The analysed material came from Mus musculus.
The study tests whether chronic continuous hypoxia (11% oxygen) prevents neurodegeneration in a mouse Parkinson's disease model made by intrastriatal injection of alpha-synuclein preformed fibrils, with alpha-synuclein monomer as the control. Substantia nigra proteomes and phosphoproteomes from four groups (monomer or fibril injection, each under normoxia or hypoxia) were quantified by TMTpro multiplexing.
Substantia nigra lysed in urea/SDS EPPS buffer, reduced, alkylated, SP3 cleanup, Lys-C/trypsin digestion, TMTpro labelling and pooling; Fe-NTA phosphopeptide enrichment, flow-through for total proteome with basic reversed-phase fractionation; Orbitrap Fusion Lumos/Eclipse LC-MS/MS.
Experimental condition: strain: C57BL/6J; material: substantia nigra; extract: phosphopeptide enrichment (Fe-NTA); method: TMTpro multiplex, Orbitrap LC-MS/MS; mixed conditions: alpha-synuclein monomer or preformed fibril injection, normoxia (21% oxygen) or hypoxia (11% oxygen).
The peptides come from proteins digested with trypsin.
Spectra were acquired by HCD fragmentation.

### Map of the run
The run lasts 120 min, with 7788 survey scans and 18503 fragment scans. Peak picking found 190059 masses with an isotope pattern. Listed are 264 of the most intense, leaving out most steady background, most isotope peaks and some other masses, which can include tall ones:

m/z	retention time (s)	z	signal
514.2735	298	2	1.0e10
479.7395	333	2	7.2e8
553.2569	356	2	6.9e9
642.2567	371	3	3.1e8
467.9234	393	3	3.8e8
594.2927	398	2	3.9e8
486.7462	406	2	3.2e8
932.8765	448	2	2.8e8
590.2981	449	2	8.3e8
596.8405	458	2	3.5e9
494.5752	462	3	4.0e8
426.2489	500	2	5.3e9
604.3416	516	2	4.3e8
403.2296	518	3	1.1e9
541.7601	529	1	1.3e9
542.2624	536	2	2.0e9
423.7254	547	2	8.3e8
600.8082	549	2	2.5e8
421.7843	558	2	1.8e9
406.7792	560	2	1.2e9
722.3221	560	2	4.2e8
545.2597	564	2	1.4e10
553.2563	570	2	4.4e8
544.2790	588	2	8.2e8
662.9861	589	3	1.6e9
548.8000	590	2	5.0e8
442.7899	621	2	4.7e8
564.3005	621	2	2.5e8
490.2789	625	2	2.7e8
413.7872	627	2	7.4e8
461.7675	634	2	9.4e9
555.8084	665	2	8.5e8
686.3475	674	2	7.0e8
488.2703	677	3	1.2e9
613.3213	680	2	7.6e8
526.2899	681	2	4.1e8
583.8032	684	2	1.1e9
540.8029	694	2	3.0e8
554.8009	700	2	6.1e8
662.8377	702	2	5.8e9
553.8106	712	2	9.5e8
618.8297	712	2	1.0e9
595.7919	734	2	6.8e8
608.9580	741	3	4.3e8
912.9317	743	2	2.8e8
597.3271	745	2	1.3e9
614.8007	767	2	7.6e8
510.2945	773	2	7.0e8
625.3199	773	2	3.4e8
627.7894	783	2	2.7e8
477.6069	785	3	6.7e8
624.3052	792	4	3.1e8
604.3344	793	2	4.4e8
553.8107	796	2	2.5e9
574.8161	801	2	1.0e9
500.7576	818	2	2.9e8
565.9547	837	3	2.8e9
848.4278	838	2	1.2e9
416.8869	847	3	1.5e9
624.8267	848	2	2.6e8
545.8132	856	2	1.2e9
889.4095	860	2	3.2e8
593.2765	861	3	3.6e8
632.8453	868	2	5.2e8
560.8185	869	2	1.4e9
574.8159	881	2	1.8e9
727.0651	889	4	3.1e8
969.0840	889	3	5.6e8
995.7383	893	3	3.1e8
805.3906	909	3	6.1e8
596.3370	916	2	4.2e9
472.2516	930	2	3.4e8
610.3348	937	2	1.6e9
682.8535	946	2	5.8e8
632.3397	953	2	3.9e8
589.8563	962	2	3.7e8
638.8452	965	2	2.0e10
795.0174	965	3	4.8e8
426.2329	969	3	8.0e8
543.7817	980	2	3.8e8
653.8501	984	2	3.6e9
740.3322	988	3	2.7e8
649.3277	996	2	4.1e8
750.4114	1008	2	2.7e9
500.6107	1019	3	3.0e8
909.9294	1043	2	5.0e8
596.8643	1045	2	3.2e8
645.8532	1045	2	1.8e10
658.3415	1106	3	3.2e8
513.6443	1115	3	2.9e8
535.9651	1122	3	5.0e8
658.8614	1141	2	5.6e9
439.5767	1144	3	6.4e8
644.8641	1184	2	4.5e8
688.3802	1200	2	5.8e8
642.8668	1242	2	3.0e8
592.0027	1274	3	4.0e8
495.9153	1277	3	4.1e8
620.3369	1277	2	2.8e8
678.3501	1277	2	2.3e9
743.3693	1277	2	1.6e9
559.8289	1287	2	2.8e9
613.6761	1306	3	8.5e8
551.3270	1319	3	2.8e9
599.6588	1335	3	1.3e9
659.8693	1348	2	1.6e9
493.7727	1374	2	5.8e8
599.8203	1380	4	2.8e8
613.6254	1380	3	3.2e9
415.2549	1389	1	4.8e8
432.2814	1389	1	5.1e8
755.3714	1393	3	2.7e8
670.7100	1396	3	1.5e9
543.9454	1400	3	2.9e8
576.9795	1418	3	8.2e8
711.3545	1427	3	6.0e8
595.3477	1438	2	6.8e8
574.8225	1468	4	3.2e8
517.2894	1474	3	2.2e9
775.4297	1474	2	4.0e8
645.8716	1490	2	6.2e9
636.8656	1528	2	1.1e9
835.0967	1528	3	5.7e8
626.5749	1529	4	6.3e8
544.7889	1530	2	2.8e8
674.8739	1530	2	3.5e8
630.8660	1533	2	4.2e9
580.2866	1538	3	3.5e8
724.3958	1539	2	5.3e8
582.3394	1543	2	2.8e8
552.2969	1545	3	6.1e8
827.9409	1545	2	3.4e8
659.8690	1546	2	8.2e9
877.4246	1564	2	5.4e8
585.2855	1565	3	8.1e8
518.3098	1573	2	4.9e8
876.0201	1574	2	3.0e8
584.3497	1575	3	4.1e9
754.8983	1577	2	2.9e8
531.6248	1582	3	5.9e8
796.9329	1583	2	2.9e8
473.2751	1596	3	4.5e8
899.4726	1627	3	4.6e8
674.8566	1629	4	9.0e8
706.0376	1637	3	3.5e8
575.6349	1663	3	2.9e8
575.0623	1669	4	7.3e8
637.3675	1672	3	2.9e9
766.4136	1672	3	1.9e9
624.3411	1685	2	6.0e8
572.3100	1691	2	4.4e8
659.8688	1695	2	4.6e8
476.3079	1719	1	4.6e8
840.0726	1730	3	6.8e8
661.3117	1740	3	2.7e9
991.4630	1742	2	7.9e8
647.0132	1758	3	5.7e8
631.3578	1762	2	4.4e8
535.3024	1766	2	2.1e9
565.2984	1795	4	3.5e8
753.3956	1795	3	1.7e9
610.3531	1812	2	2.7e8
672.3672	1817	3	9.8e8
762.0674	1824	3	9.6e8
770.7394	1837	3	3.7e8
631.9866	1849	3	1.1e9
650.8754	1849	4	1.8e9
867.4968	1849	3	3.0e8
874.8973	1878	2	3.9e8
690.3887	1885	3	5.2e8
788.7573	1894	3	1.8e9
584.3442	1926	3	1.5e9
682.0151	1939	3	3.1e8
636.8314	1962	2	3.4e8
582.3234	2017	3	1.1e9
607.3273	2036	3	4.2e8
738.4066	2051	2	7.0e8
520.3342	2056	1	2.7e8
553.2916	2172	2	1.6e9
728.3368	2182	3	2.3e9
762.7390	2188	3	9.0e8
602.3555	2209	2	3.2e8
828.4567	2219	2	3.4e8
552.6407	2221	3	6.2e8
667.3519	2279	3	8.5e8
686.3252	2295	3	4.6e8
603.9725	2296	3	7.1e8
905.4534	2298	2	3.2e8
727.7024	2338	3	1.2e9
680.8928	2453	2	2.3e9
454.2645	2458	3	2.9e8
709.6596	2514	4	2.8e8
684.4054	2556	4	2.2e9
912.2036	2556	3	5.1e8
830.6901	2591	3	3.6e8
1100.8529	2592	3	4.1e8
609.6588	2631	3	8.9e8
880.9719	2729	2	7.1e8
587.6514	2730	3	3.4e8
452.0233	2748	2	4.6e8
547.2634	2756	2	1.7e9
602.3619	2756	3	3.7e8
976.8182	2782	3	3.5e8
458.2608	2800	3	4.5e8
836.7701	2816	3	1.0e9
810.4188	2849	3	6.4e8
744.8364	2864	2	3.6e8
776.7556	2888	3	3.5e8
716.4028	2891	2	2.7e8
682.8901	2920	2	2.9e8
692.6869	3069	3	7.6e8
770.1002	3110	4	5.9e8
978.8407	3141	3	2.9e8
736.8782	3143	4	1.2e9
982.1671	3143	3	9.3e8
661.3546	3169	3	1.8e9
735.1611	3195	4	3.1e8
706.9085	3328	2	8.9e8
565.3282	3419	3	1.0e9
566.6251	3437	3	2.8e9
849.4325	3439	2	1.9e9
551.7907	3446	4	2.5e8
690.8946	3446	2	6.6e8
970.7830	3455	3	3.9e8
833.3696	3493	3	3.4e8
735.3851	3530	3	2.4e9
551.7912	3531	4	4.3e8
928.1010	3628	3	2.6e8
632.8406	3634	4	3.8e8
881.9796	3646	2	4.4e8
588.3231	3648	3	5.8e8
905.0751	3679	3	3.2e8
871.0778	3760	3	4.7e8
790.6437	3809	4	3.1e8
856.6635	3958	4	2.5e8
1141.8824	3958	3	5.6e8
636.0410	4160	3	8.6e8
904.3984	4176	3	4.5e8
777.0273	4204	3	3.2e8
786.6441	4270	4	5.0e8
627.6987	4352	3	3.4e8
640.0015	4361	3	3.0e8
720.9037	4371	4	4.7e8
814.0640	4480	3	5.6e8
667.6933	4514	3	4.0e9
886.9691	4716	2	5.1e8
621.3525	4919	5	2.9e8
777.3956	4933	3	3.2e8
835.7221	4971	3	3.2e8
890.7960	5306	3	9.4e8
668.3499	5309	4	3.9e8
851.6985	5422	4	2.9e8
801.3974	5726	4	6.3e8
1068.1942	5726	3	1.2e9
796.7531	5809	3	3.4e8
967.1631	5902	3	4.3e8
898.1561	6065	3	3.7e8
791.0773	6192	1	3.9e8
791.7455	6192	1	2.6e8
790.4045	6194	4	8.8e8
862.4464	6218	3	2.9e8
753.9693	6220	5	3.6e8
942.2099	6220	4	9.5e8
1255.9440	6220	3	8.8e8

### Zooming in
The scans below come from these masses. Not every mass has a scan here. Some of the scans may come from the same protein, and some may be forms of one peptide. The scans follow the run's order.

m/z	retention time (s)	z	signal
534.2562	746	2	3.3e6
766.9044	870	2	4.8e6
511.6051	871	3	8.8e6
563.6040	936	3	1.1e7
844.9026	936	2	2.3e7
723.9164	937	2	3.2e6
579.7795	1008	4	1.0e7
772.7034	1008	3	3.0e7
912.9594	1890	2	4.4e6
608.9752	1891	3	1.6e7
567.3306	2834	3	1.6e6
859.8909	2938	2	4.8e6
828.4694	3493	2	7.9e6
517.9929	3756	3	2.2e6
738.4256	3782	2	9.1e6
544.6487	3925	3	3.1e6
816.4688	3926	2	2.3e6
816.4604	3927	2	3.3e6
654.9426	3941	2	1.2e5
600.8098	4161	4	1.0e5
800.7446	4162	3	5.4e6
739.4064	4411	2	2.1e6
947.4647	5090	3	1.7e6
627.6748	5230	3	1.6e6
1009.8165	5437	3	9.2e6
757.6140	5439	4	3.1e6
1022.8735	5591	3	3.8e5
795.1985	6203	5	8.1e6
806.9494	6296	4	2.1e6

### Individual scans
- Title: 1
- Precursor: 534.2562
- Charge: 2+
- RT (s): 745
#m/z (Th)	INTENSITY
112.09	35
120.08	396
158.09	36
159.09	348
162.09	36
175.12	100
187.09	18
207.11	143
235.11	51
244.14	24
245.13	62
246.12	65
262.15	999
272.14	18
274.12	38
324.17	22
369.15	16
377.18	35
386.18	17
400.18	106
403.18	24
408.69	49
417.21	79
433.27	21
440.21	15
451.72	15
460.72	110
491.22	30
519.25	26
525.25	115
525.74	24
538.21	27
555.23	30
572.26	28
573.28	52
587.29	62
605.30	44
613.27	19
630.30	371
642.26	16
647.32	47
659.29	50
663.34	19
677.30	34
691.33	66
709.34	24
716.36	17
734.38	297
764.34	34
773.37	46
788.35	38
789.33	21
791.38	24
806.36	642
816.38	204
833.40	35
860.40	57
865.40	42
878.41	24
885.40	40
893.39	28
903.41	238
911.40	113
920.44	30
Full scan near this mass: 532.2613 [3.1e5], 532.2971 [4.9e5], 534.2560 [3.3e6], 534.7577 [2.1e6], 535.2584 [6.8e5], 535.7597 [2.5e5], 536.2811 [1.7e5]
First choice: (+42.01)-MVSWM(+15.99)ISR
Match confidence: moderate
Other contenders: (+42.01)-M(+15.99)VSWMISR [very weak]
The doubt is over which residue is modified.
Source protein: Receptor expression-enhancing protein 3 (Reep3, Q99KK1), if the peptide is right
Fragment assignments, taking the likeliest candidate: 175.12 = y1, 262.15 = y2, 806.36 = b6, 893.39 = b7, 158.09 = y1-NH3, 244.14 = y2-H2O, 245.13 = y2-NH3, 691.33 = y5-NH3, 788.35 = b6-H2O, 865.40 = a7, 525.25 = precursor-H2O^2, 525.74 = precursor-NH3^2, 246.12 = int SW-CO, 274.12 = int SW, 112.09 = immonium R-NH3, 159.09 = immonium W

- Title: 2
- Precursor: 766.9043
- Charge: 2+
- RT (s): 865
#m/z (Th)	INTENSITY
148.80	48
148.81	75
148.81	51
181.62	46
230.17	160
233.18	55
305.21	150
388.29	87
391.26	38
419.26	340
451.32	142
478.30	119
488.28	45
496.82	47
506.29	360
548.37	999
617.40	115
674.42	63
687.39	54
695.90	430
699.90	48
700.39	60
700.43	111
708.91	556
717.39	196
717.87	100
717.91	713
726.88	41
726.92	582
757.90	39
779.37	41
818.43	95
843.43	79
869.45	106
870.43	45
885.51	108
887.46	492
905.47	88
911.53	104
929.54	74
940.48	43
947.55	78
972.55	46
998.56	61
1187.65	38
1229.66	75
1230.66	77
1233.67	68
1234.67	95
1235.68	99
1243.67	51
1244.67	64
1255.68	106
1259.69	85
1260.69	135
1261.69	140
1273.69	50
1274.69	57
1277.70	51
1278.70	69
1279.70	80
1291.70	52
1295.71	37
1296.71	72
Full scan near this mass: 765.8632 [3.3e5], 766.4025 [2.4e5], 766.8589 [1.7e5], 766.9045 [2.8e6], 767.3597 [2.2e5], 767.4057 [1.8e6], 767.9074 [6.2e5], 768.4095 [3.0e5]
First choice: (+304.21)-NSPNTS(+79.97)PK(+304.21)
Match confidence: very strong
Other contenders: nothing close
Source protein: Calcium-activated potassium channel subunit alpha-1 (Kcnma1, Q08460)
Fragment assignments: 451.32 = y1, 548.37 = y2, 419.26 = b1, 506.29 = b2, 717.39 = b4, 818.43 = b5, 617.40 = y3-H3PO4, 929.54 = y6-H3PO4, 488.28 = b2-H2O, 887.46 = b6-H3PO4, 391.26 = a1, 478.30 = a2, 717.91 = precursor-H3PO4^2, 757.90 = precursor-H2O^2, 305.21 = intact tag

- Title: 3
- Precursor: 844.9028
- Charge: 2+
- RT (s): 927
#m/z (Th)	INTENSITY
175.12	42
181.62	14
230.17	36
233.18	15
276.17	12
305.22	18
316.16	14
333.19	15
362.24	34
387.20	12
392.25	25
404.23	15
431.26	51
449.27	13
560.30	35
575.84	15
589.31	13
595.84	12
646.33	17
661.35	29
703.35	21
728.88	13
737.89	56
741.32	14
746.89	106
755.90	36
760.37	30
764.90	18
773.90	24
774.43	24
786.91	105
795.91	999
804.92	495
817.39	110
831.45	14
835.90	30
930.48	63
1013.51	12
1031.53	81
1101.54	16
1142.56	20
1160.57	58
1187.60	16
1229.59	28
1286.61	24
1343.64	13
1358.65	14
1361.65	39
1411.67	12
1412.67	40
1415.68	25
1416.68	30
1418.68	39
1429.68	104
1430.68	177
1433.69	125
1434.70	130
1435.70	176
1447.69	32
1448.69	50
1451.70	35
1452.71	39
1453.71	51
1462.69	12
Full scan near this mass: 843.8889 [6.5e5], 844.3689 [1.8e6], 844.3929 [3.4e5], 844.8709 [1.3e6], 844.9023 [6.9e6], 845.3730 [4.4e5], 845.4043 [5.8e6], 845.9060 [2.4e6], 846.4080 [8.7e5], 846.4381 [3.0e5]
First choice: (+304.21)-GS(+79.97)ETLGGGGGGAAGTR
Match confidence: very strong
Other contenders: nothing close
Source protein: Sodium- and chloride-dependent GABA transporter 3 (Slc6a11, P31650)
Fragment assignments: 175.12 = y1, 276.17 = y2, 333.19 = y3, 404.23 = y4, 589.31 = y7, 646.33 = y8, 703.35 = y9, 760.37 = y10, 817.39 = y11, 930.48 = y12, 1031.53 = y13, 1160.57 = y14, 362.24 = b1, 316.16 = y3-NH3, 387.20 = y4-NH3, 1013.51 = y13-H2O, 1142.56 = y14-H2O, 1229.59 = y15-H3PO4, 431.26 = b2-H3PO4, 560.30 = b3-H3PO4, 661.35 = b4-H3PO4, 741.32 = b4-H2O, 774.43 = b5-H3PO4, 831.45 = b6-H3PO4, 1187.60 = b12-H3PO4, 795.91 = precursor-H3PO4^2, 835.90 = precursor-H2O^2, 305.22 = intact tag

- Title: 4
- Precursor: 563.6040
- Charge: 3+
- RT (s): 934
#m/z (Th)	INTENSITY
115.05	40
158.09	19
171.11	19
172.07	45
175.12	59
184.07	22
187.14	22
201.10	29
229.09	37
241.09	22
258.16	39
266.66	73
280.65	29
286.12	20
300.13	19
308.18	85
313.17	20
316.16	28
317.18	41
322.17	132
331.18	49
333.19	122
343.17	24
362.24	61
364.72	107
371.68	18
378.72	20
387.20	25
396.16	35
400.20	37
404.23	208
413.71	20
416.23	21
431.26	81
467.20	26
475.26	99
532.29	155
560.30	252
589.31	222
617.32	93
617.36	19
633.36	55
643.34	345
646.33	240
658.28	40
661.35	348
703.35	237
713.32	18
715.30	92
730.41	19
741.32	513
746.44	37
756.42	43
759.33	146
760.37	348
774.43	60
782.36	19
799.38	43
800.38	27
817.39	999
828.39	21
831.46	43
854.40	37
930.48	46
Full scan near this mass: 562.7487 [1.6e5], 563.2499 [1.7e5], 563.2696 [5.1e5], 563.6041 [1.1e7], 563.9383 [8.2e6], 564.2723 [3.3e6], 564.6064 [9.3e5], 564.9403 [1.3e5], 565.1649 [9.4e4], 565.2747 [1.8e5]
The same neutral mass as scan 3, at another charge and at about the same time. Shared peaks include that scan's y3, y4, y7, y8, y9, y10, y11 and y12.
First choice: (+304.21)-GS(+79.97)ETLGGGGGGAAGTR
Match confidence: very strong
Other contenders: nothing close
Source protein: Sodium- and chloride-dependent GABA transporter 3 (Slc6a11, P31650)
Fragment assignments: 175.12 = y1, 333.19 = y3, 404.23 = y4, 475.26 = y5, 532.29 = y6, 589.31 = y7, 646.33 = y8, 703.35 = y9, 760.37 = y10, 817.39 = y11, 930.48 = y12, 362.24 = b1, 658.28 = b3, 759.33 = b4, 158.09 = y1-NH3, 258.16 = y2-H2O, 316.16 = y3-NH3, 387.20 = y4-NH3, 343.17 = y9-H2O^2, 371.68 = y10-H2O^2, 799.38 = y11-H2O, 400.20 = y11-H2O^2, 431.26 = b2-H3PO4, 560.30 = b3-H3PO4, 661.35 = b4-H3PO4, 741.32 = b4-H2O, 774.43 = b5-H3PO4, 854.40 = b5-H2O, 831.46 = b6-H3PO4, 115.05 = int GG, 171.11 = int LG, 172.07 = int GGG, 229.09 = int GGGG

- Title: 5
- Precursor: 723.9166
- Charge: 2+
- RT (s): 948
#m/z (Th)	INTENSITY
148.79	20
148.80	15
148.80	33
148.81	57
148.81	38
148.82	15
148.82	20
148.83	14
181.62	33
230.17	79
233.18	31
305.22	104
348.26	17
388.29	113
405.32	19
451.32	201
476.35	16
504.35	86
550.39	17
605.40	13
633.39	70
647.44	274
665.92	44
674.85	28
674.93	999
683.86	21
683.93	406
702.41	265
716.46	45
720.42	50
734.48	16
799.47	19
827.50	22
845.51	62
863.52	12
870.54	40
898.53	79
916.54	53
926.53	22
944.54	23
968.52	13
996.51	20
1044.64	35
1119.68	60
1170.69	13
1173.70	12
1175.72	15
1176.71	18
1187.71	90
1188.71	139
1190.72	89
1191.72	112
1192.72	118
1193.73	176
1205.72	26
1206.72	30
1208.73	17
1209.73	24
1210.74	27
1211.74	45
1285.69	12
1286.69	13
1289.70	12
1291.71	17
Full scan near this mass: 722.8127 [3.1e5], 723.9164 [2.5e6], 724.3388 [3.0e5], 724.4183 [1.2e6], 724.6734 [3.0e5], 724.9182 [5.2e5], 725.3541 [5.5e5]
First choice: (+304.21)-SQLS(+79.97)PVK(+304.21)
Match confidence: weak
Other contenders: nothing close
Source protein: Translation initiation factor IF-2, mitochondrial (Mtif2, Q91YJ5), if the peptide is right
Fragment assignments: 451.32 = y1, 550.39 = y2, 647.44 = y3, 633.39 = b3, 996.51 = b6, 716.46 = y4-H3PO4, 702.41 = b4-H3PO4, 799.47 = b5-H3PO4, 898.53 = b6-H3PO4, 605.40 = a3, 968.52 = a6, 674.93 = precursor-H3PO4^2, 305.22 = intact tag

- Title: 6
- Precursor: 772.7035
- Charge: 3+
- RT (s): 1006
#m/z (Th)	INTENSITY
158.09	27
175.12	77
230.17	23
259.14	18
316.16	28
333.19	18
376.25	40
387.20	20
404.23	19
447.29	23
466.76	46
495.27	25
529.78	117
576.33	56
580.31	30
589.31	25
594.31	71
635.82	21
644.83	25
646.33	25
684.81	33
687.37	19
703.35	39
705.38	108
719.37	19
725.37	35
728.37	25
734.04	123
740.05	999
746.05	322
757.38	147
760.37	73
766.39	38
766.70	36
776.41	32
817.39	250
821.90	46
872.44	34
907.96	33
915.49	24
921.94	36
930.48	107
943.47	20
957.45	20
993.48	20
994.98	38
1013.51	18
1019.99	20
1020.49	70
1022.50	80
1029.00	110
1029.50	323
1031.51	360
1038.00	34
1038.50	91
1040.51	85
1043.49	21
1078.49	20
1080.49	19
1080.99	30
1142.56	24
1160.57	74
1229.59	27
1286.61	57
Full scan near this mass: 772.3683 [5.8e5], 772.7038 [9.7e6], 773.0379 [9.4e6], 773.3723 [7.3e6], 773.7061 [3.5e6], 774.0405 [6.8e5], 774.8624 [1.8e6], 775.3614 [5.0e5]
Relative to scan 3, the neutral mass is about 627.30 Da heavier. Shared peaks include scan 3's y4, y7, y8, y9, y10, y11, y12 and y14.
First choice: (+304.21)-AAEEARGS(+79.97)ETLGGGGGGAAGTR
Match confidence: very strong
Other contenders: nothing close
Source protein: Sodium- and chloride-dependent GABA transporter 3 (Slc6a11, P31650)
Fragment assignments: 175.12 = y1, 333.19 = y3, 404.23 = y4, 589.31 = y7, 646.33 = y8, 703.35 = y9, 760.37 = y10, 817.39 = y11, 930.48 = y12, 1160.57 = y14, 376.25 = b1, 447.29 = b2, 576.33 = b3, 705.38 = b4, 776.41 = b5, 466.76 = b6^2, 495.27 = b7^2, 158.09 = y1-NH3, 259.14 = y2-NH3, 316.16 = y3-NH3, 387.20 = y4-NH3, 1142.56 = y14-H2O, 1229.59 = y15-H3PO4, 1286.61 = y16-H3PO4, 757.38 = y18-H3PO4^2, 821.90 = y19-H3PO4^2, 921.94 = y21-H3PO4^2, 687.37 = b4-H2O, 915.49 = b6-NH3, 529.78 = b8-H3PO4^2, 594.31 = b9-H3PO4^2, 644.83 = b10-H3PO4^2, 684.81 = b10-H2O^2, 872.44 = b17-H3PO4^2, 907.96 = b18-H3PO4^2, 943.47 = b19-H3PO4^2, 740.05 = precursor-H3PO4^3, 766.70 = precursor-H2O^3

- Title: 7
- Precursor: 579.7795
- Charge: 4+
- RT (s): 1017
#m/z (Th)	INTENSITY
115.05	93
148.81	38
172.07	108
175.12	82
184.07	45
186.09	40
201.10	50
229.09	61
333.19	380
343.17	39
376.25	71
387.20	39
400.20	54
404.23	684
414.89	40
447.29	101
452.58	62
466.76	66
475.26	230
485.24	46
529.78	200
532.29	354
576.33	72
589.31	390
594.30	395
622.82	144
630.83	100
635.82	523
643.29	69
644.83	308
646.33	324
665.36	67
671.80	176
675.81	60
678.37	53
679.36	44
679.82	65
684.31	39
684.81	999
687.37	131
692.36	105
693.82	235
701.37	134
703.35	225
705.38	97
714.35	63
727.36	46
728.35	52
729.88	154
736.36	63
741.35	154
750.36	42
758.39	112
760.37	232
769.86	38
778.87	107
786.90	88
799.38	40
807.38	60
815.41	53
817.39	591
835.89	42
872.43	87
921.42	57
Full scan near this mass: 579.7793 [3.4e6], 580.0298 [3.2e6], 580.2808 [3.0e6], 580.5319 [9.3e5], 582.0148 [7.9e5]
The same neutral mass as scan 6, in a different charge state and at about the same time. Shared peaks include that scan's y1, y3, y4, y7, y8, y9, y10 and y11.
First choice: (+304.21)-AAEEARGS(+79.97)ETLGGGGGGAAGTR
Match confidence: very strong
Other contenders: nothing close
Source protein: Sodium- and chloride-dependent GABA transporter 3 (Slc6a11, P31650)
Fragment assignments: 175.12 = y1, 333.19 = y3, 404.23 = y4, 475.26 = y5, 532.29 = y6, 589.31 = y7, 646.33 = y8, 703.35 = y9, 760.37 = y10, 817.39 = y11, 376.25 = b1, 447.29 = b2, 576.33 = b3, 705.38 = b4, 466.76 = b6^2, 643.29 = b9^2, 693.82 = b10^2, 750.36 = b11^2, 778.87 = b12^2, 807.38 = b13^2, 835.89 = b14^2, 921.42 = b17^2, 387.20 = y4-NH3, 343.17 = y9-H2O^2, 799.38 = y11-H2O, 400.20 = y11-H2O^2, 529.78 = b8-H3PO4^2, 594.30 = b9-H3PO4^2, 644.83 = b10-H3PO4^2, 684.81 = b10-H2O^2, 701.37 = b11-H3PO4^2, 741.35 = b11-H2O^2, 729.88 = b12-H3PO4^2, 769.86 = b12-H2O^2, 786.90 = b14-H3PO4^2, 815.41 = b15-H3PO4^2, 872.43 = b17-H3PO4^2, 115.05 = int GG, 172.07 = int GGG, 186.09 = int GGA, 229.09 = int GGGG

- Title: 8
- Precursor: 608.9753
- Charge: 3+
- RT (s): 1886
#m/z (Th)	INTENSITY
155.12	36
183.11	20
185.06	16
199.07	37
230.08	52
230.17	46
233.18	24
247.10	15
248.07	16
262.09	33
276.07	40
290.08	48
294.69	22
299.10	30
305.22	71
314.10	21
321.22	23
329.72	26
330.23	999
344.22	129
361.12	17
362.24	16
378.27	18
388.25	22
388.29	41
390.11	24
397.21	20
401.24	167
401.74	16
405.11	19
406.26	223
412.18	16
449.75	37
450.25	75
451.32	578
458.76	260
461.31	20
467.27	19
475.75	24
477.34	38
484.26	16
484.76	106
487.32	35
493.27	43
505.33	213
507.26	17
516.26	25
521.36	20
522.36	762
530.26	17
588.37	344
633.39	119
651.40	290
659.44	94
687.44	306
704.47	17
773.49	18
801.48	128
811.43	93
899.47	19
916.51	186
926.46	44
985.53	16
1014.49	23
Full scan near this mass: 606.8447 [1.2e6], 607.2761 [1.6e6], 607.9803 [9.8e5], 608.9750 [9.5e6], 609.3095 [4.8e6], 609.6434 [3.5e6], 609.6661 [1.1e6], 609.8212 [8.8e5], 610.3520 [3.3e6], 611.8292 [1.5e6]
First choice: (+304.21)-TVT(+79.97)VNDC(+57.02)EAK(+304.21)
Match confidence: very strong
Other contenders: nothing close
Source protein: Sodium- and chloride-dependent GABA transporter 3 (Slc6a11, P31650)
Fragment assignments: 451.32 = y1, 522.36 = y2, 651.40 = y3, 811.43 = y4, 926.46 = y5, 406.26 = b1, 505.33 = b2, 1014.49 = b6, 633.39 = y3-H2O, 397.21 = y4-H2O^2, 487.32 = b2-H2O, 588.37 = b3-H3PO4, 687.44 = b4-H3PO4, 801.48 = b5-H3PO4, 916.51 = b6-H3PO4, 378.27 = a1, 477.34 = a2, 230.08 = int ND, 248.07 = int DC(+57.02)-CO, 262.09 = int C(+57.02)E-CO, 276.07 = int DC(+57.02), 290.08 = int C(+57.02)E, 361.12 = int C(+57.02)EA, 390.11 = int NDC(+57.02), 405.11 = int DC(+57.02)E, 305.22 = intact tag

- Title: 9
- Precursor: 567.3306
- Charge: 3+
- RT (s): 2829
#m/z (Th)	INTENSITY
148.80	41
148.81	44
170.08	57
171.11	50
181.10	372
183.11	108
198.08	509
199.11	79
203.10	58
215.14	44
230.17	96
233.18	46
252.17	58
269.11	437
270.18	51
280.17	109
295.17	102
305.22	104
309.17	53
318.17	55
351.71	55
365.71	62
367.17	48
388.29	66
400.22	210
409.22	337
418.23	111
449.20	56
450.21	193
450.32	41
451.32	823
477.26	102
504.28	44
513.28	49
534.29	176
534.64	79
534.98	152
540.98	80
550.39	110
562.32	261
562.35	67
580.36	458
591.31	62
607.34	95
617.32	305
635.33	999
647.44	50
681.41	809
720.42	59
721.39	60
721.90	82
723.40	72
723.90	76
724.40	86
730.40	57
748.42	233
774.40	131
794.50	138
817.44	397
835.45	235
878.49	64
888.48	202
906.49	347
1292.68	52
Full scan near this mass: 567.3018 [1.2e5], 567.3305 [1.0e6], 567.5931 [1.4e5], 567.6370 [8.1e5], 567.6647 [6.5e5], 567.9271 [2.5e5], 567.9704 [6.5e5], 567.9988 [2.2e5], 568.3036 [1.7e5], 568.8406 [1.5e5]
First choice: (+304.21)-GDGTISAITEK(+304.21)
Match confidence: very strong
Other contenders: nothing close
Source protein: Sodium- and chloride-dependent GABA transporter 3 (Slc6a11, P31650)
Fragment assignments: 451.32 = y1, 580.36 = y2, 681.41 = y3, 794.50 = y4, 477.26 = b2, 534.29 = b3, 635.33 = b4, 748.42 = b5, 835.45 = b6, 906.49 = b7, 562.35 = y2-H2O, 617.32 = b4-H2O, 730.40 = b5-H2O, 817.44 = b6-H2O, 888.48 = b7-H2O, 607.34 = a4, 720.42 = a5, 878.49 = a7, 215.14 = int TI, 305.22 = intact tag

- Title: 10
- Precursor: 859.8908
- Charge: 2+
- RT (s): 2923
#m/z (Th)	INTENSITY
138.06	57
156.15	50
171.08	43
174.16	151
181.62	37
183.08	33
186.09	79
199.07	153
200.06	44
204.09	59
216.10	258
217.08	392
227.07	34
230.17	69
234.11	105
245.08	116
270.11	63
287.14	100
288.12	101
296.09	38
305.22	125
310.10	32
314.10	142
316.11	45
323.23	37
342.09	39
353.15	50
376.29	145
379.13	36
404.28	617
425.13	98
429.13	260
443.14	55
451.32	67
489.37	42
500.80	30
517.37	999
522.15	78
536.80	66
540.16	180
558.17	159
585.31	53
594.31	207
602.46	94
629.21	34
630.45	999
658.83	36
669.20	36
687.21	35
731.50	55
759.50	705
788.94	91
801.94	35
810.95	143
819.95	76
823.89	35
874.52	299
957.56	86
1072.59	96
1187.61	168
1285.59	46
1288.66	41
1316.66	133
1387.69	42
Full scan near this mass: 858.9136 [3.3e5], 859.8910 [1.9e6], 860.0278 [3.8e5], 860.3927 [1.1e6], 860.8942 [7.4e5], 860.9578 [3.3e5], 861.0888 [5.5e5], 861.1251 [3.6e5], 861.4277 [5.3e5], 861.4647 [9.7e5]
First choice: (+304.21)-VLIEDT(+79.97)DDEANT
Match confidence: very strong
Other contenders: nothing close
Source protein: Solute carrier family 53 member 1 (Xpr1, Q9Z0U0)
Fragment assignments: 234.11 = y2, 404.28 = b1, 517.37 = b2, 630.45 = b3, 759.50 = b4, 874.52 = b5, 1285.59 = b8, 216.10 = y2-H2O, 217.08 = y2-NH3, 287.14 = y3-H2O, 288.12 = y3-NH3, 957.56 = b6-H3PO4, 1072.59 = b7-H3PO4, 1187.61 = b8-H3PO4, 1316.66 = b9-H3PO4, 1387.69 = b10-H3PO4, 376.29 = a1, 489.37 = a2, 602.46 = a3, 731.50 = a4, 186.09 = int AN, 227.07 = int ED-H2O, 245.08 = int ED, 316.11 = int DEA, 305.22 = intact tag

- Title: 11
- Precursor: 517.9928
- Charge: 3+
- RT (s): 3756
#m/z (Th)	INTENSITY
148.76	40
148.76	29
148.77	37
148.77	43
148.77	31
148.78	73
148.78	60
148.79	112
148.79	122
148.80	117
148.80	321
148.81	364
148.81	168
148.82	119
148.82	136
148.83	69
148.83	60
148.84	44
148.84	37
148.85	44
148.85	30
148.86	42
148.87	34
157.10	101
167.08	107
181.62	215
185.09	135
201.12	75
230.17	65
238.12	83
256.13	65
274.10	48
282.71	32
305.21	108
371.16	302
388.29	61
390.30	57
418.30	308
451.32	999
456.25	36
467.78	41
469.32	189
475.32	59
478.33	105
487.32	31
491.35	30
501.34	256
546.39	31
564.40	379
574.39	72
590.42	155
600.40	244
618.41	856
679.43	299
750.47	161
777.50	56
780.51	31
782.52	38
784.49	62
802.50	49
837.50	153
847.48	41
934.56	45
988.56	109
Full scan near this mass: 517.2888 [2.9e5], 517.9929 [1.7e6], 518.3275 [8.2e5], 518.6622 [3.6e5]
First choice: (+304.21)-LTVPSADLK(+304.21)
Match confidence: very strong
Other contenders: nothing close
Source protein: Sodium- and chloride-dependent GABA transporter 3 (Slc6a11, P31650)
Fragment assignments: 451.32 = y1, 564.40 = y2, 282.71 = y2^2, 679.43 = y3, 750.47 = y4, 837.50 = y5, 934.56 = y6, 467.78 = y6^2, 418.30 = b1, 618.41 = b3, 802.50 = b5, 988.56 = b7, 546.39 = y2-H2O, 501.34 = b2-H2O, 600.40 = b3-H2O, 784.49 = b5-H2O, 390.30 = a1, 491.35 = a2, 590.42 = a3, 157.10 = int PS-CO, 167.08 = int PS-H2O, 185.09 = int PS, 201.12 = int TV, 238.12 = int PSA-H2O, 256.13 = int PSA, 274.10 = int SAD, 371.16 = int PSAD, 305.21 = intact tag

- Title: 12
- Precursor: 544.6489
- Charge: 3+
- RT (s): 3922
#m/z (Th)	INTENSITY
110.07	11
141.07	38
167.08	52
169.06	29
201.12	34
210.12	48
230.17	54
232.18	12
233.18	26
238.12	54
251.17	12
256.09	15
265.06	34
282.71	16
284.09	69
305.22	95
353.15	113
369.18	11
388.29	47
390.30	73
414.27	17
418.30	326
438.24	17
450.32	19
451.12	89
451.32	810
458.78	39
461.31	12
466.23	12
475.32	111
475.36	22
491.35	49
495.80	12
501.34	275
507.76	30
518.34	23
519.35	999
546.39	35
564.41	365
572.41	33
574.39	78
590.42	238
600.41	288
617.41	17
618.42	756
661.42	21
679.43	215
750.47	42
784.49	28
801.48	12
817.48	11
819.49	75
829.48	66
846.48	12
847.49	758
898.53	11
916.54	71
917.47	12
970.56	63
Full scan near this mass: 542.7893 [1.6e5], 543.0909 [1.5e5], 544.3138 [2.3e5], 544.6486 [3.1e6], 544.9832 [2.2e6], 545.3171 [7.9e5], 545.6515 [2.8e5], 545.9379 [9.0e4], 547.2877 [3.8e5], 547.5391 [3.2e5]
Relative to scan 11, this peptide measures about 79.97 Da heavier. Shared peaks include that scan's b1, b3, y1, y2, y2^2, y3 and y4. Moved by the same mass, divided by the ion's charge: scan 11's y5 to 917.47, y6^2 to 507.76.
First choice: (+304.21)-LTVPS(+79.97)ADLK(+304.21)
Match confidence: very strong
Other contenders: nothing close
Source protein: Sodium- and chloride-dependent GABA transporter 3 (Slc6a11, P31650)
Fragment assignments: 451.32 = y1, 564.41 = y2, 282.71 = y2^2, 679.43 = y3, 750.47 = y4, 917.47 = y5, 507.76 = y6^2, 418.30 = b1, 519.35 = b2, 618.42 = b3, 546.39 = y2-H2O, 661.42 = y3-H2O, 819.49 = y5-H3PO4, 916.54 = y6-H3PO4, 458.78 = y6-H3PO4^2, 501.34 = b2-H2O, 600.41 = b3-H2O, 784.49 = b5-H3PO4, 970.56 = b7-H3PO4, 390.30 = a1, 491.35 = a2, 590.42 = a3, 201.12 = int TV, 265.06 = int PS(+79.97), 451.12 = int PS(+79.97)AD, 305.22 = intact tag

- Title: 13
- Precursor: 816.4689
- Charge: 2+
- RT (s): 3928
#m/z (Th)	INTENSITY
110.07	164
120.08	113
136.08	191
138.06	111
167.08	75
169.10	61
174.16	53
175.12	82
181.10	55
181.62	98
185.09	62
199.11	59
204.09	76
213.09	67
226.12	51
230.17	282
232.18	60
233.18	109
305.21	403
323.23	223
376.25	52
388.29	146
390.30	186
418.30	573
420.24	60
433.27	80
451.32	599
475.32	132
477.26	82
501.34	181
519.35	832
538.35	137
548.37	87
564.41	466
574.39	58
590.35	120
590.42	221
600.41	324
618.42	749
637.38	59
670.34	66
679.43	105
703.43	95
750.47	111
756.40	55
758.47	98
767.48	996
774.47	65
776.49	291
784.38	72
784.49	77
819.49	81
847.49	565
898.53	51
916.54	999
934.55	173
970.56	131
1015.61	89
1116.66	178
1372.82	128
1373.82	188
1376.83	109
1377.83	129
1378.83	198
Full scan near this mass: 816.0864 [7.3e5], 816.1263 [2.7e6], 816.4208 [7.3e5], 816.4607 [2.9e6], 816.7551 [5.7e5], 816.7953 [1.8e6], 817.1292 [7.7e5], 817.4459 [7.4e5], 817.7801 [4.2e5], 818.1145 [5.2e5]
Same neutral mass as scan 12, at another charge and at about the same time. Shared peaks include that scan's b1, b2, b3, y1, y2, y3 and y4.
First choice: (+304.21)-LTVPS(+79.97)ADLK(+304.21)
Match confidence: very strong
Other contenders: nothing close
Source protein: Sodium- and chloride-dependent GABA transporter 3 (Slc6a11, P31650)
Fragment assignments: 451.32 = y1, 564.41 = y2, 679.43 = y3, 750.47 = y4, 418.30 = b1, 519.35 = b2, 618.42 = b3, 819.49 = y5-H3PO4, 916.54 = y6-H3PO4, 1015.61 = y7-H3PO4, 1116.66 = y8-H3PO4, 501.34 = b2-H2O, 600.41 = b3-H2O, 784.49 = b5-H3PO4, 970.56 = b7-H3PO4, 390.30 = a1, 590.42 = a3, 767.48 = precursor-H3PO4^2, 305.21 = intact tag

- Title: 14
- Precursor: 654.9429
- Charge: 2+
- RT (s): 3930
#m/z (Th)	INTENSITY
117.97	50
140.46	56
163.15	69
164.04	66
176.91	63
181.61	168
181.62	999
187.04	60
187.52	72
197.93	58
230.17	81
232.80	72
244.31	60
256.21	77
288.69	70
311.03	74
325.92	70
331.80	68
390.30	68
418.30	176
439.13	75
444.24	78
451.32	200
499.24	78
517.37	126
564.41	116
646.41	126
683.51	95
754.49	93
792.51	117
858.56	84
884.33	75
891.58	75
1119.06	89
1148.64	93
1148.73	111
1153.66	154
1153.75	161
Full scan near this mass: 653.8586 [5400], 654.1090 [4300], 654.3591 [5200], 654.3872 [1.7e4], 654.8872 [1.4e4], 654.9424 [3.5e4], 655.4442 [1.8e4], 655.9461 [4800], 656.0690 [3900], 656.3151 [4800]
First choice: unknown

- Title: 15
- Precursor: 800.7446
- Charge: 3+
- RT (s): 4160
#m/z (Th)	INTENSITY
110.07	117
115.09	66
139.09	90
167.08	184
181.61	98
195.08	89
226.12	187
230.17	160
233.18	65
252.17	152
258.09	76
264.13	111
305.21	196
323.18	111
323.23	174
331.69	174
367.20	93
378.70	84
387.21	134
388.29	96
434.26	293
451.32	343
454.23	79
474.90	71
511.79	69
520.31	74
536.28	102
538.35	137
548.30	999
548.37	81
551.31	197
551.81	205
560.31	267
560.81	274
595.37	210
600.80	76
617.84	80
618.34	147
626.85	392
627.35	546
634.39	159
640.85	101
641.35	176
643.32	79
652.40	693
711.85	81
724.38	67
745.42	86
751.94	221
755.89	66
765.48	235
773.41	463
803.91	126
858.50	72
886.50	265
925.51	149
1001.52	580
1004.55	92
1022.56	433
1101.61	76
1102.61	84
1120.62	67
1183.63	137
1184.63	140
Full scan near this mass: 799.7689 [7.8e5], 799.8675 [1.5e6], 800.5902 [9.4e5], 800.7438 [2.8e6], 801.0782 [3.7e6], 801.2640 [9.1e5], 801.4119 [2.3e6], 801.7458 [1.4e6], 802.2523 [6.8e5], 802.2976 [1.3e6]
First choice: (+304.21)-ENPQLDIS(+79.97)PPC(+57.02)LGGSK(+304.21)
Match confidence: very strong
Other contenders: nothing close
Source protein: BolA-like protein 1 (Bola1, Q9D8S9)
Fragment assignments: 451.32 = y1, 538.35 = y2, 595.37 = y3, 652.40 = y4, 765.48 = y5, 925.51 = y6, 1022.56 = y7, 511.79 = y7^2, 560.31 = y8^2, 434.26 = b1, 548.30 = b2, 773.41 = b4, 886.50 = b5, 1001.52 = b6, 634.39 = y4-H2O, 1004.55 = y7-H2O, 1101.61 = y8-H2O, 551.31 = y8-H2O^2, 627.35 = b3-H2O, 1183.63 = b8-H3PO4, 520.31 = a2, 745.42 = a4, 858.50 = a5, 226.12 = int PQ, 258.09 = int PC(+57.02), 454.23 = int PQLD, 305.21 = intact tag, 551.81 = y8-H2O^2 iso1, 560.81 = y8^2 iso1, 1102.61 = y8-H2O iso1, 1184.63 = b8-H3PO4 iso1

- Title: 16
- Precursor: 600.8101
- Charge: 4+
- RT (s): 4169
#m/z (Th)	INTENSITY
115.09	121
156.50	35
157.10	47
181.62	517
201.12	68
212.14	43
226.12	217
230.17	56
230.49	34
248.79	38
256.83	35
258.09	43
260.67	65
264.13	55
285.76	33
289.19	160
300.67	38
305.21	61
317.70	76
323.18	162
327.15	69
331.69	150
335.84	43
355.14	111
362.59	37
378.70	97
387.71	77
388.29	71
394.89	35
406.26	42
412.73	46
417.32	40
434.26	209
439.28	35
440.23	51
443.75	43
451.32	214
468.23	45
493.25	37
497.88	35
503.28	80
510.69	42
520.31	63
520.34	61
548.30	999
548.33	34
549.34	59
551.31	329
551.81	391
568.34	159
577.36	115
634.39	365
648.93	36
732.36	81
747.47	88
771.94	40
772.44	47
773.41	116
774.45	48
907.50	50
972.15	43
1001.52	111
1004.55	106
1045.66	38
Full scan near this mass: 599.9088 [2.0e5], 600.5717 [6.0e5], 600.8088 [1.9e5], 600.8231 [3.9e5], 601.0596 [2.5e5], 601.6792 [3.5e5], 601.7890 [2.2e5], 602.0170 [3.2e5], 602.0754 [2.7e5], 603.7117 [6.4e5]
The same neutral mass as scan 15, in a different charge state and at about the same time. A modification may sit on another residue here, which would move the fragments between the two sites. Shared peaks include scan 15's b1, b2, b4, b6 and y1.
First choice: (+304.21)-ENPQLDISPPC(+57.02)LGGS(+79.97)K(+304.21)
Match confidence: very strong
Other contenders: nothing close
Source protein: BolA-like protein 1 (Bola1, Q9D8S9)
Fragment assignments: 451.32 = y1, 732.36 = y4, 434.26 = b1, 548.30 = b2, 773.41 = b4, 1001.52 = b6, 520.34 = y2-H3PO4, 260.67 = y2-H3PO4^2, 577.36 = y3-H3PO4, 289.19 = y3-H3PO4^2, 634.39 = y4-H3PO4, 317.70 = y4-H3PO4^2, 747.47 = y5-H3PO4, 907.50 = y6-H3PO4, 1004.55 = y7-H3PO4, 551.31 = y8-H3PO4^2, 406.26 = a1, 520.31 = a2, 201.12 = int IS, 226.12 = int PQ, 258.09 = int PC(+57.02), 355.14 = int PPC(+57.02), 468.23 = int PPC(+57.02)L, 305.21 = intact tag, 551.81 = y8-H3PO4^2 iso1

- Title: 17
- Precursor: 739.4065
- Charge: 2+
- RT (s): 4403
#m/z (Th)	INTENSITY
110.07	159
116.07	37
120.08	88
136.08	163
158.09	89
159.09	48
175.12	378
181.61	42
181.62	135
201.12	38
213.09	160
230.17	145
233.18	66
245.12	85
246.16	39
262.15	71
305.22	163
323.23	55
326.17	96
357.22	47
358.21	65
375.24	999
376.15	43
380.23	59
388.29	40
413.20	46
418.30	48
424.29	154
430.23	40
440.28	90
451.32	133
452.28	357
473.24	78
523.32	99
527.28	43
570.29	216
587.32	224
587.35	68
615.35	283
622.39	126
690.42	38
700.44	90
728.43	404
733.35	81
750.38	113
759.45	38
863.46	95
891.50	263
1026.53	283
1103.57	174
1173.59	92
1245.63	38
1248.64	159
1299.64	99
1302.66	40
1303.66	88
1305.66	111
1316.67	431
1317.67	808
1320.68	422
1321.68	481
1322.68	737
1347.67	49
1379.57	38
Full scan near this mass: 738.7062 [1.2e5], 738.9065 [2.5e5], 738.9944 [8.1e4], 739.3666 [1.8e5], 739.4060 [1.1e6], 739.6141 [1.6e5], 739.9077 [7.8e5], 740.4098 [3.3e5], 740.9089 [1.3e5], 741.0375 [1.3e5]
First choice: (+304.21)-FYLYPDLSR
Match confidence: strong
Other contenders: nothing close
Source protein: Sodium- and chloride-dependent GABA transporter 3 (Slc6a11, P31650) (or a close relative)
Fragment assignments: 175.12 = y1, 262.15 = y2, 375.24 = y3, 587.32 = y5, 750.38 = y6, 863.46 = y7, 1026.53 = y8, 452.28 = b1, 615.35 = b2, 728.43 = b3, 891.50 = b4, 1103.57 = b6, 158.09 = y1-NH3, 245.12 = y2-NH3, 357.22 = y3-H2O, 358.21 = y3-NH3, 473.24 = y4-NH3, 570.29 = y5-NH3, 733.35 = y6-NH3, 424.29 = a1, 587.35 = a2, 700.44 = a3, 201.12 = int LS, 213.09 = int PD, 326.17 = int PDL, 376.15 = int YPD, 413.20 = int PDLS, 120.08 = immonium F, 136.08 = immonium Y, 305.22 = intact tag

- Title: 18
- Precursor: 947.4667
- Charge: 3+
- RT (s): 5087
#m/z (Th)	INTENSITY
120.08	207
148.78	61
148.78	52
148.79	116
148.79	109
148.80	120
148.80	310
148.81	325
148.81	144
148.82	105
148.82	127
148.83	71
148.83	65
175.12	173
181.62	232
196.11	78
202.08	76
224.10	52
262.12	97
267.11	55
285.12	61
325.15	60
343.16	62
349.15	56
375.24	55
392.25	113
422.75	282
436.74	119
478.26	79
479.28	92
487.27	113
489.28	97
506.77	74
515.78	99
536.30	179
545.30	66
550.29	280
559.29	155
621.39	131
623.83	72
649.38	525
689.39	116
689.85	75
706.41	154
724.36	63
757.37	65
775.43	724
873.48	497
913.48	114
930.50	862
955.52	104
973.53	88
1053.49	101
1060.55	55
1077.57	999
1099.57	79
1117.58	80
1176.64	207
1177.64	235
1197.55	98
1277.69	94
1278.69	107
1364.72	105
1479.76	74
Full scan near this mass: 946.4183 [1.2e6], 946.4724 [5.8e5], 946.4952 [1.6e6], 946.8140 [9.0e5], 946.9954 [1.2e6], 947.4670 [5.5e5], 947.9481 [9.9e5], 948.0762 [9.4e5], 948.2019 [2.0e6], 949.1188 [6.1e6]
First choice: (+304.21)-SSGLGS(+79.97)PTGSFNSTVFGPSSLNSLR
Match confidence: very strong
Other contenders: nothing close
Source protein: Forkhead box protein O3 (Foxo3, Q9WVH4)
Fragment assignments: 175.12 = y1, 375.24 = y3, 489.28 = y4, 689.39 = y6, 873.48 = y8, 930.50 = y9, 1077.57 = y10, 1176.64 = y11, 1277.69 = y12, 1364.72 = y13, 392.25 = b1, 479.28 = b2, 536.30 = b3, 649.38 = b4, 706.41 = b5, 913.48 = y9-NH3, 1060.55 = y10-NH3, 775.43 = b6-H3PO4, 973.53 = b8-H3PO4, 1053.49 = b8-H2O, 1117.58 = b10-H3PO4, 1197.55 = b10-H2O, 621.39 = a4, 202.08 = int NS, 262.12 = int FN, 343.16 = int PTGS, 349.15 = int SFN, 120.08 = immonium F, 1177.64 = y11 iso1, 1278.69 = y12 iso1

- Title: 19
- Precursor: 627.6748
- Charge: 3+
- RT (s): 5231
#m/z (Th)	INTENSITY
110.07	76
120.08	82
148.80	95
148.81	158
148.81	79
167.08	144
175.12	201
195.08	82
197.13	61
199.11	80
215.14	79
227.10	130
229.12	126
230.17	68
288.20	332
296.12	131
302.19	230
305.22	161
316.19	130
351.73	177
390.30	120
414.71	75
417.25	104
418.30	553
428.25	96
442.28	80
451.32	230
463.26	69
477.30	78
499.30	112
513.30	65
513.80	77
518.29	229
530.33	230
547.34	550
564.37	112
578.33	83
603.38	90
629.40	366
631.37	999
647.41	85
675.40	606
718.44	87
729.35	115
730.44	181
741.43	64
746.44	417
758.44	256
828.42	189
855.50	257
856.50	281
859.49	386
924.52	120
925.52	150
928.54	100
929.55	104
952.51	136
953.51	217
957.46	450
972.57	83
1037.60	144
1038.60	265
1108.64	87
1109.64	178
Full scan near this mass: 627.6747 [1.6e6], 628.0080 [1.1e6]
First choice: (+304.21)-LEQALS(+79.97)PEVLELR
Match confidence: very strong
Other contenders: nothing close
Source protein: BolA-like protein 1 (Bola1, Q9D8S9)
Fragment assignments: 175.12 = y1, 288.20 = y2, 417.25 = y3, 530.33 = y4, 629.40 = y5, 758.44 = y6, 855.50 = y7, 428.25 = y7^2, 418.30 = b1, 547.34 = b2, 675.40 = b3, 746.44 = b4, 513.30 = y4-NH3, 924.52 = y8-H3PO4, 1037.60 = y9-H3PO4, 1108.64 = y10-H3PO4, 928.54 = b6-H3PO4, 390.30 = a1, 647.41 = a3, 718.44 = a4, 305.22 = intact tag, 856.50 = y7 iso1, 929.55 = b6-H3PO4 iso1

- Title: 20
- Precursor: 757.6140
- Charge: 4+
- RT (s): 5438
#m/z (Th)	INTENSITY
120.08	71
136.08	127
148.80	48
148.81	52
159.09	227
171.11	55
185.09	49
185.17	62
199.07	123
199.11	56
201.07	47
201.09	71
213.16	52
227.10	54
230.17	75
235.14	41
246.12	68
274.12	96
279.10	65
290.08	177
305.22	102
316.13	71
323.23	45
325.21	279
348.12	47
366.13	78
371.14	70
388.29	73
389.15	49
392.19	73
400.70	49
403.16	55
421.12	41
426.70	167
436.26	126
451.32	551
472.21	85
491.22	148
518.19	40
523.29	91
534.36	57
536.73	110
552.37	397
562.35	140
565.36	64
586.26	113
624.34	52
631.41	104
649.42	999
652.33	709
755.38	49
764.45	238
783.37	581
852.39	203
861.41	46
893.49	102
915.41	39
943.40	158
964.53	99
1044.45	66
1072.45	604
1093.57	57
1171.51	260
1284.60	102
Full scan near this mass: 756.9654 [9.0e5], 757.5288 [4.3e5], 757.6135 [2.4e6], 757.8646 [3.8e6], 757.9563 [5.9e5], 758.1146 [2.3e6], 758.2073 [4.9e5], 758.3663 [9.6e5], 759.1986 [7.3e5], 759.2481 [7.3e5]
First choice: (+304.21)-MSEMC(+57.02)EVLVYDSWEAEDPTK(+304.21)
Match confidence: very strong
Other contenders: nothing close
Source protein: NADH dehydrogenase [ubiquinone] 1 alpha subcomplex subunit 10, mitochondrial (Ndufa10, Q99LC3)
Fragment assignments: 451.32 = y1, 552.37 = y2, 649.42 = y3, 325.21 = y3^2, 764.45 = y4, 893.49 = y5, 964.53 = y6, 1093.57 = y7, 436.26 = b1, 523.29 = b2, 652.33 = b3, 783.37 = b4, 943.40 = b5, 1072.45 = b6, 1171.51 = b7, 1284.60 = b8, 534.36 = y2-H2O, 631.41 = y3-H2O, 624.34 = a3, 755.38 = a4, 915.41 = a5, 1044.45 = a6, 171.11 = int PT-CO, 185.17 = int VL-CO, 199.11 = int PT, 201.09 = int EA, 213.16 = int VL, 246.12 = int SW-CO, 274.12 = int SW, 279.10 = int YD, 290.08 = int C(+57.02)E, 316.13 = int WE, 348.12 = int YDS-H2O, 366.13 = int YDS, 371.14 = int C(+57.02)EV-H2O, 389.15 = int C(+57.02)EV, 403.16 = int SWE, 421.12 = int EMC(+57.02), 518.19 = int DSWE, 136.08 = immonium Y, 159.09 = immonium W, 305.22 = intact tag

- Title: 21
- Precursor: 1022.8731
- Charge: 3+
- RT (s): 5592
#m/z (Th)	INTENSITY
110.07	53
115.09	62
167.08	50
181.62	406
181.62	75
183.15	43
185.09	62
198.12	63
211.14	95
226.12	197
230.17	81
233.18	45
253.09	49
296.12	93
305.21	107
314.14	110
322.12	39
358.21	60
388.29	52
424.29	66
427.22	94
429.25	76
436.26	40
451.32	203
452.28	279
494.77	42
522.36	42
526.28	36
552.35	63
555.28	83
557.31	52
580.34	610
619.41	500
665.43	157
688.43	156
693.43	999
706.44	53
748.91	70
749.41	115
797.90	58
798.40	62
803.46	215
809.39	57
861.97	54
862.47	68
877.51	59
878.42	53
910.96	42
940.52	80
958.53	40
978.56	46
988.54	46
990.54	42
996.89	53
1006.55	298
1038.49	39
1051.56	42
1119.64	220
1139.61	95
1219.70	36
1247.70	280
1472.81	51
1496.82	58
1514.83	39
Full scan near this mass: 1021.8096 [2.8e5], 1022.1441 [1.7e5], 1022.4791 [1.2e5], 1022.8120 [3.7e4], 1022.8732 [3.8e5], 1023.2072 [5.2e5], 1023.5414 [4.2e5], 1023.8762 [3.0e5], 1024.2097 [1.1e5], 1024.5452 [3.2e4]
First choice: (+304.21)-FQLPSELQPQPLFAQHDS(+79.97)PAK(+304.21)
Match confidence: very strong
Other contenders: nothing close
Source protein: Pantothenate kinase 1 (Pank1, Q8K4K6)
Fragment assignments: 451.32 = y1, 522.36 = y2, 619.41 = y3, 1038.49 = y6, 797.90 = y11^2, 452.28 = b1, 580.34 = b2, 693.43 = b3, 877.51 = b5, 1006.55 = b6, 1119.64 = b7, 1247.70 = b8, 1472.81 = b10, 688.43 = y4-H3PO4, 803.46 = y5-H3PO4, 940.52 = y6-H3PO4, 1139.61 = y8-H3PO4, 1496.82 = y11-H3PO4, 748.91 = y11-H3PO4^2, 988.54 = b6-H2O, 424.29 = a1, 552.35 = a2, 665.43 = a3, 978.56 = a6, 1219.70 = a8, 167.08 = int PS-H2O, 183.15 = int LP-CO, 185.09 = int PS, 198.12 = int QP-CO, 211.14 = int LP, 226.12 = int QP, 253.09 = int HD, 296.12 = int PSE-H2O, 314.14 = int PSE, 358.21 = int PLF, 427.22 = int LPSE, 429.25 = int PLFA, 436.26 = int PQPL, 555.28 = int PSELQ, 557.31 = int PLFAQ, 110.07 = immonium H, 305.21 = intact tag, 749.41 = y11-H3PO4^2 iso1, 798.40 = y11^2 iso1

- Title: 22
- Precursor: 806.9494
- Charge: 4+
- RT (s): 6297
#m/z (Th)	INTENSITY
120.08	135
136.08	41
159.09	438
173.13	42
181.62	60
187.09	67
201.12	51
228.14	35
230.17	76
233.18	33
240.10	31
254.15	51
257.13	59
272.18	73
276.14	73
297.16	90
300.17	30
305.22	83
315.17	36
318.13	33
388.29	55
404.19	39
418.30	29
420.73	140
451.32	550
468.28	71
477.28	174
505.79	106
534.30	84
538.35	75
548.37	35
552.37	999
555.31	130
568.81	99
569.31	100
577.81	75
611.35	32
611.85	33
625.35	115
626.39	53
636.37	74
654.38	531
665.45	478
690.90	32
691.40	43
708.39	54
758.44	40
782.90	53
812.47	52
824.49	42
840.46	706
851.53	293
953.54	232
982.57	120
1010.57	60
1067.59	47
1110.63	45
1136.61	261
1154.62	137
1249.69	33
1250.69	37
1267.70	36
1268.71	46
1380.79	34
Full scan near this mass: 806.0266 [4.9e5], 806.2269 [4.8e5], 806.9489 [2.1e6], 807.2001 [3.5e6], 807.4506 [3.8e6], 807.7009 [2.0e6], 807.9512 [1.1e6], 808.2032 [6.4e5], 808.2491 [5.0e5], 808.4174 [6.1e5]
First choice: (+304.21)-YSVWIGGSILASLSTFQQMWITK(+304.21)
Match confidence: very strong
Other contenders: nothing close
Source protein: Actin, alpha skeletal muscle (Acta1, P68134)
Fragment assignments: 451.32 = y1, 552.37 = y2, 665.45 = y3, 851.53 = y4, 982.57 = y5, 1110.63 = y6, 468.28 = b1, 555.31 = b2, 654.38 = b3, 840.46 = b4, 953.54 = b5, 1010.57 = b6, 1067.59 = b7, 1154.62 = b8, 1267.70 = b9, 1380.79 = b10, 636.37 = b3-H2O, 1249.69 = b9-H2O, 626.39 = a3, 812.47 = a4, 173.13 = int SI-CO, 201.12 = int SI, 228.14 = int IGG, 257.13 = int QQ, 272.18 = int WI-CO, 276.14 = int FQ, 300.17 = int WI, 315.17 = int IGGS, 318.13 = int MW, 404.19 = int FQQ, 120.08 = immonium F, 136.08 = immonium Y, 159.09 = immonium W, 305.22 = intact tag, 1250.69 = b9-H2O iso1, 1268.71 = b9 iso1

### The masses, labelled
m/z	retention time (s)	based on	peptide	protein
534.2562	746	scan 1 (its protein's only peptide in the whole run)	(+42.01)-MVSWM(+15.99)ISR (uncertain)	Reep3, if the peptide is right (rests on one peptide)
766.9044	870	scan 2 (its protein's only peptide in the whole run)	(+304.21)-NSPNTS(+79.97)PK(+304.21)	Kcnma1 (rests on one peptide)
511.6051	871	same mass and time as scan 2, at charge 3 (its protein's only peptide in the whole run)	(+304.21)-NSPNTS(+79.97)PK(+304.21)	Kcnma1 (rests on one peptide)
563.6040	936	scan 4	(+304.21)-GS(+79.97)ETLGGGGGGAAGTR	Slc6a11
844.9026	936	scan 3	(+304.21)-GS(+79.97)ETLGGGGGGAAGTR	Slc6a11
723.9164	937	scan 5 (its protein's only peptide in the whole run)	(+304.21)-SQLS(+79.97)PVK(+304.21) (uncertain)	Mtif2, if the peptide is right (rests on one peptide)
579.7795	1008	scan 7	(+304.21)-AAEEARGS(+79.97)ETLGGGGGGAAGTR	Slc6a11
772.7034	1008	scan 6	(+304.21)-AAEEARGS(+79.97)ETLGGGGGGAAGTR	Slc6a11
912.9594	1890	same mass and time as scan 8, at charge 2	(+304.21)-TVT(+79.97)VNDC(+57.02)EAK(+304.21)	Slc6a11
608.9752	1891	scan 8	(+304.21)-TVT(+79.97)VNDC(+57.02)EAK(+304.21)	Slc6a11
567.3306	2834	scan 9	(+304.21)-GDGTISAITEK(+304.21)	Slc6a11
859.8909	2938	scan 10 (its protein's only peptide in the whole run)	(+304.21)-VLIEDT(+79.97)DDEANT	Xpr1 (rests on one peptide)
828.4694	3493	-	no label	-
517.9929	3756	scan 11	(+304.21)-LTVPSADLK(+304.21)	Slc6a11
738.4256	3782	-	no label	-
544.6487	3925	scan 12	(+304.21)-LTVPS(+79.97)ADLK(+304.21)	Slc6a11
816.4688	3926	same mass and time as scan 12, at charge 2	(+304.21)-LTVPS(+79.97)ADLK(+304.21)	Slc6a11
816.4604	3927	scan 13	(+304.21)-LTVPS(+79.97)ADLK(+304.21)	Slc6a11
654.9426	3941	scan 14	no label	-
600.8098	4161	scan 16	(+304.21)-ENPQLDISPPC(+57.02)LGGS(+79.97)K(+304.21)	Bola1
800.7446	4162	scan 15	(+304.21)-ENPQLDIS(+79.97)PPC(+57.02)LGGSK(+304.21)	Bola1
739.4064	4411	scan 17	(+304.21)-FYLYPDLSR	Slc6a11 (or a close relative)
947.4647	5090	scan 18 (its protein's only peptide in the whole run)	(+304.21)-SSGLGS(+79.97)PTGSFNSTVFGPSSLNSLR	Foxo3 (rests on one peptide)
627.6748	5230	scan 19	(+304.21)-LEQALS(+79.97)PEVLELR	Bola1
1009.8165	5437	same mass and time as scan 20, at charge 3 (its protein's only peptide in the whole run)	(+304.21)-MSEMC(+57.02)EVLVYDSWEAEDPTK(+304.21)	Ndufa10 (rests on one peptide)
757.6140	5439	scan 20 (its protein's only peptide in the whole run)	(+304.21)-MSEMC(+57.02)EVLVYDSWEAEDPTK(+304.21)	Ndufa10 (rests on one peptide)
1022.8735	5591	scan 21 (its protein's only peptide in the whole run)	(+304.21)-FQLPSELQPQPLFAQHDS(+79.97)PAK(+304.21)	Pank1 (rests on one peptide)
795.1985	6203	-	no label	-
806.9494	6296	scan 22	(+304.21)-YSVWIGGSILASLSTFQQMWITK(+304.21)	Acta1

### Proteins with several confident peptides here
- Scans 3, 4, 6, 7, 8, 9, 11, 12, 13 and 17: 6 peptides of Sodium- and chloride-dependent GABA transporter 3 (Slc6a11, P31650). These scans cover residues 14-35, 279-287, 582-590, 601-610 and 613-623 of its 627 residues. 1 of the peptides could also come from a close relative.
- Scans 15, 16 and 19: 2 peptides of BolA-like protein 1 (Bola1, Q9D8S9). These scans cover residues 40-52 and 116-131 of its 137 residues.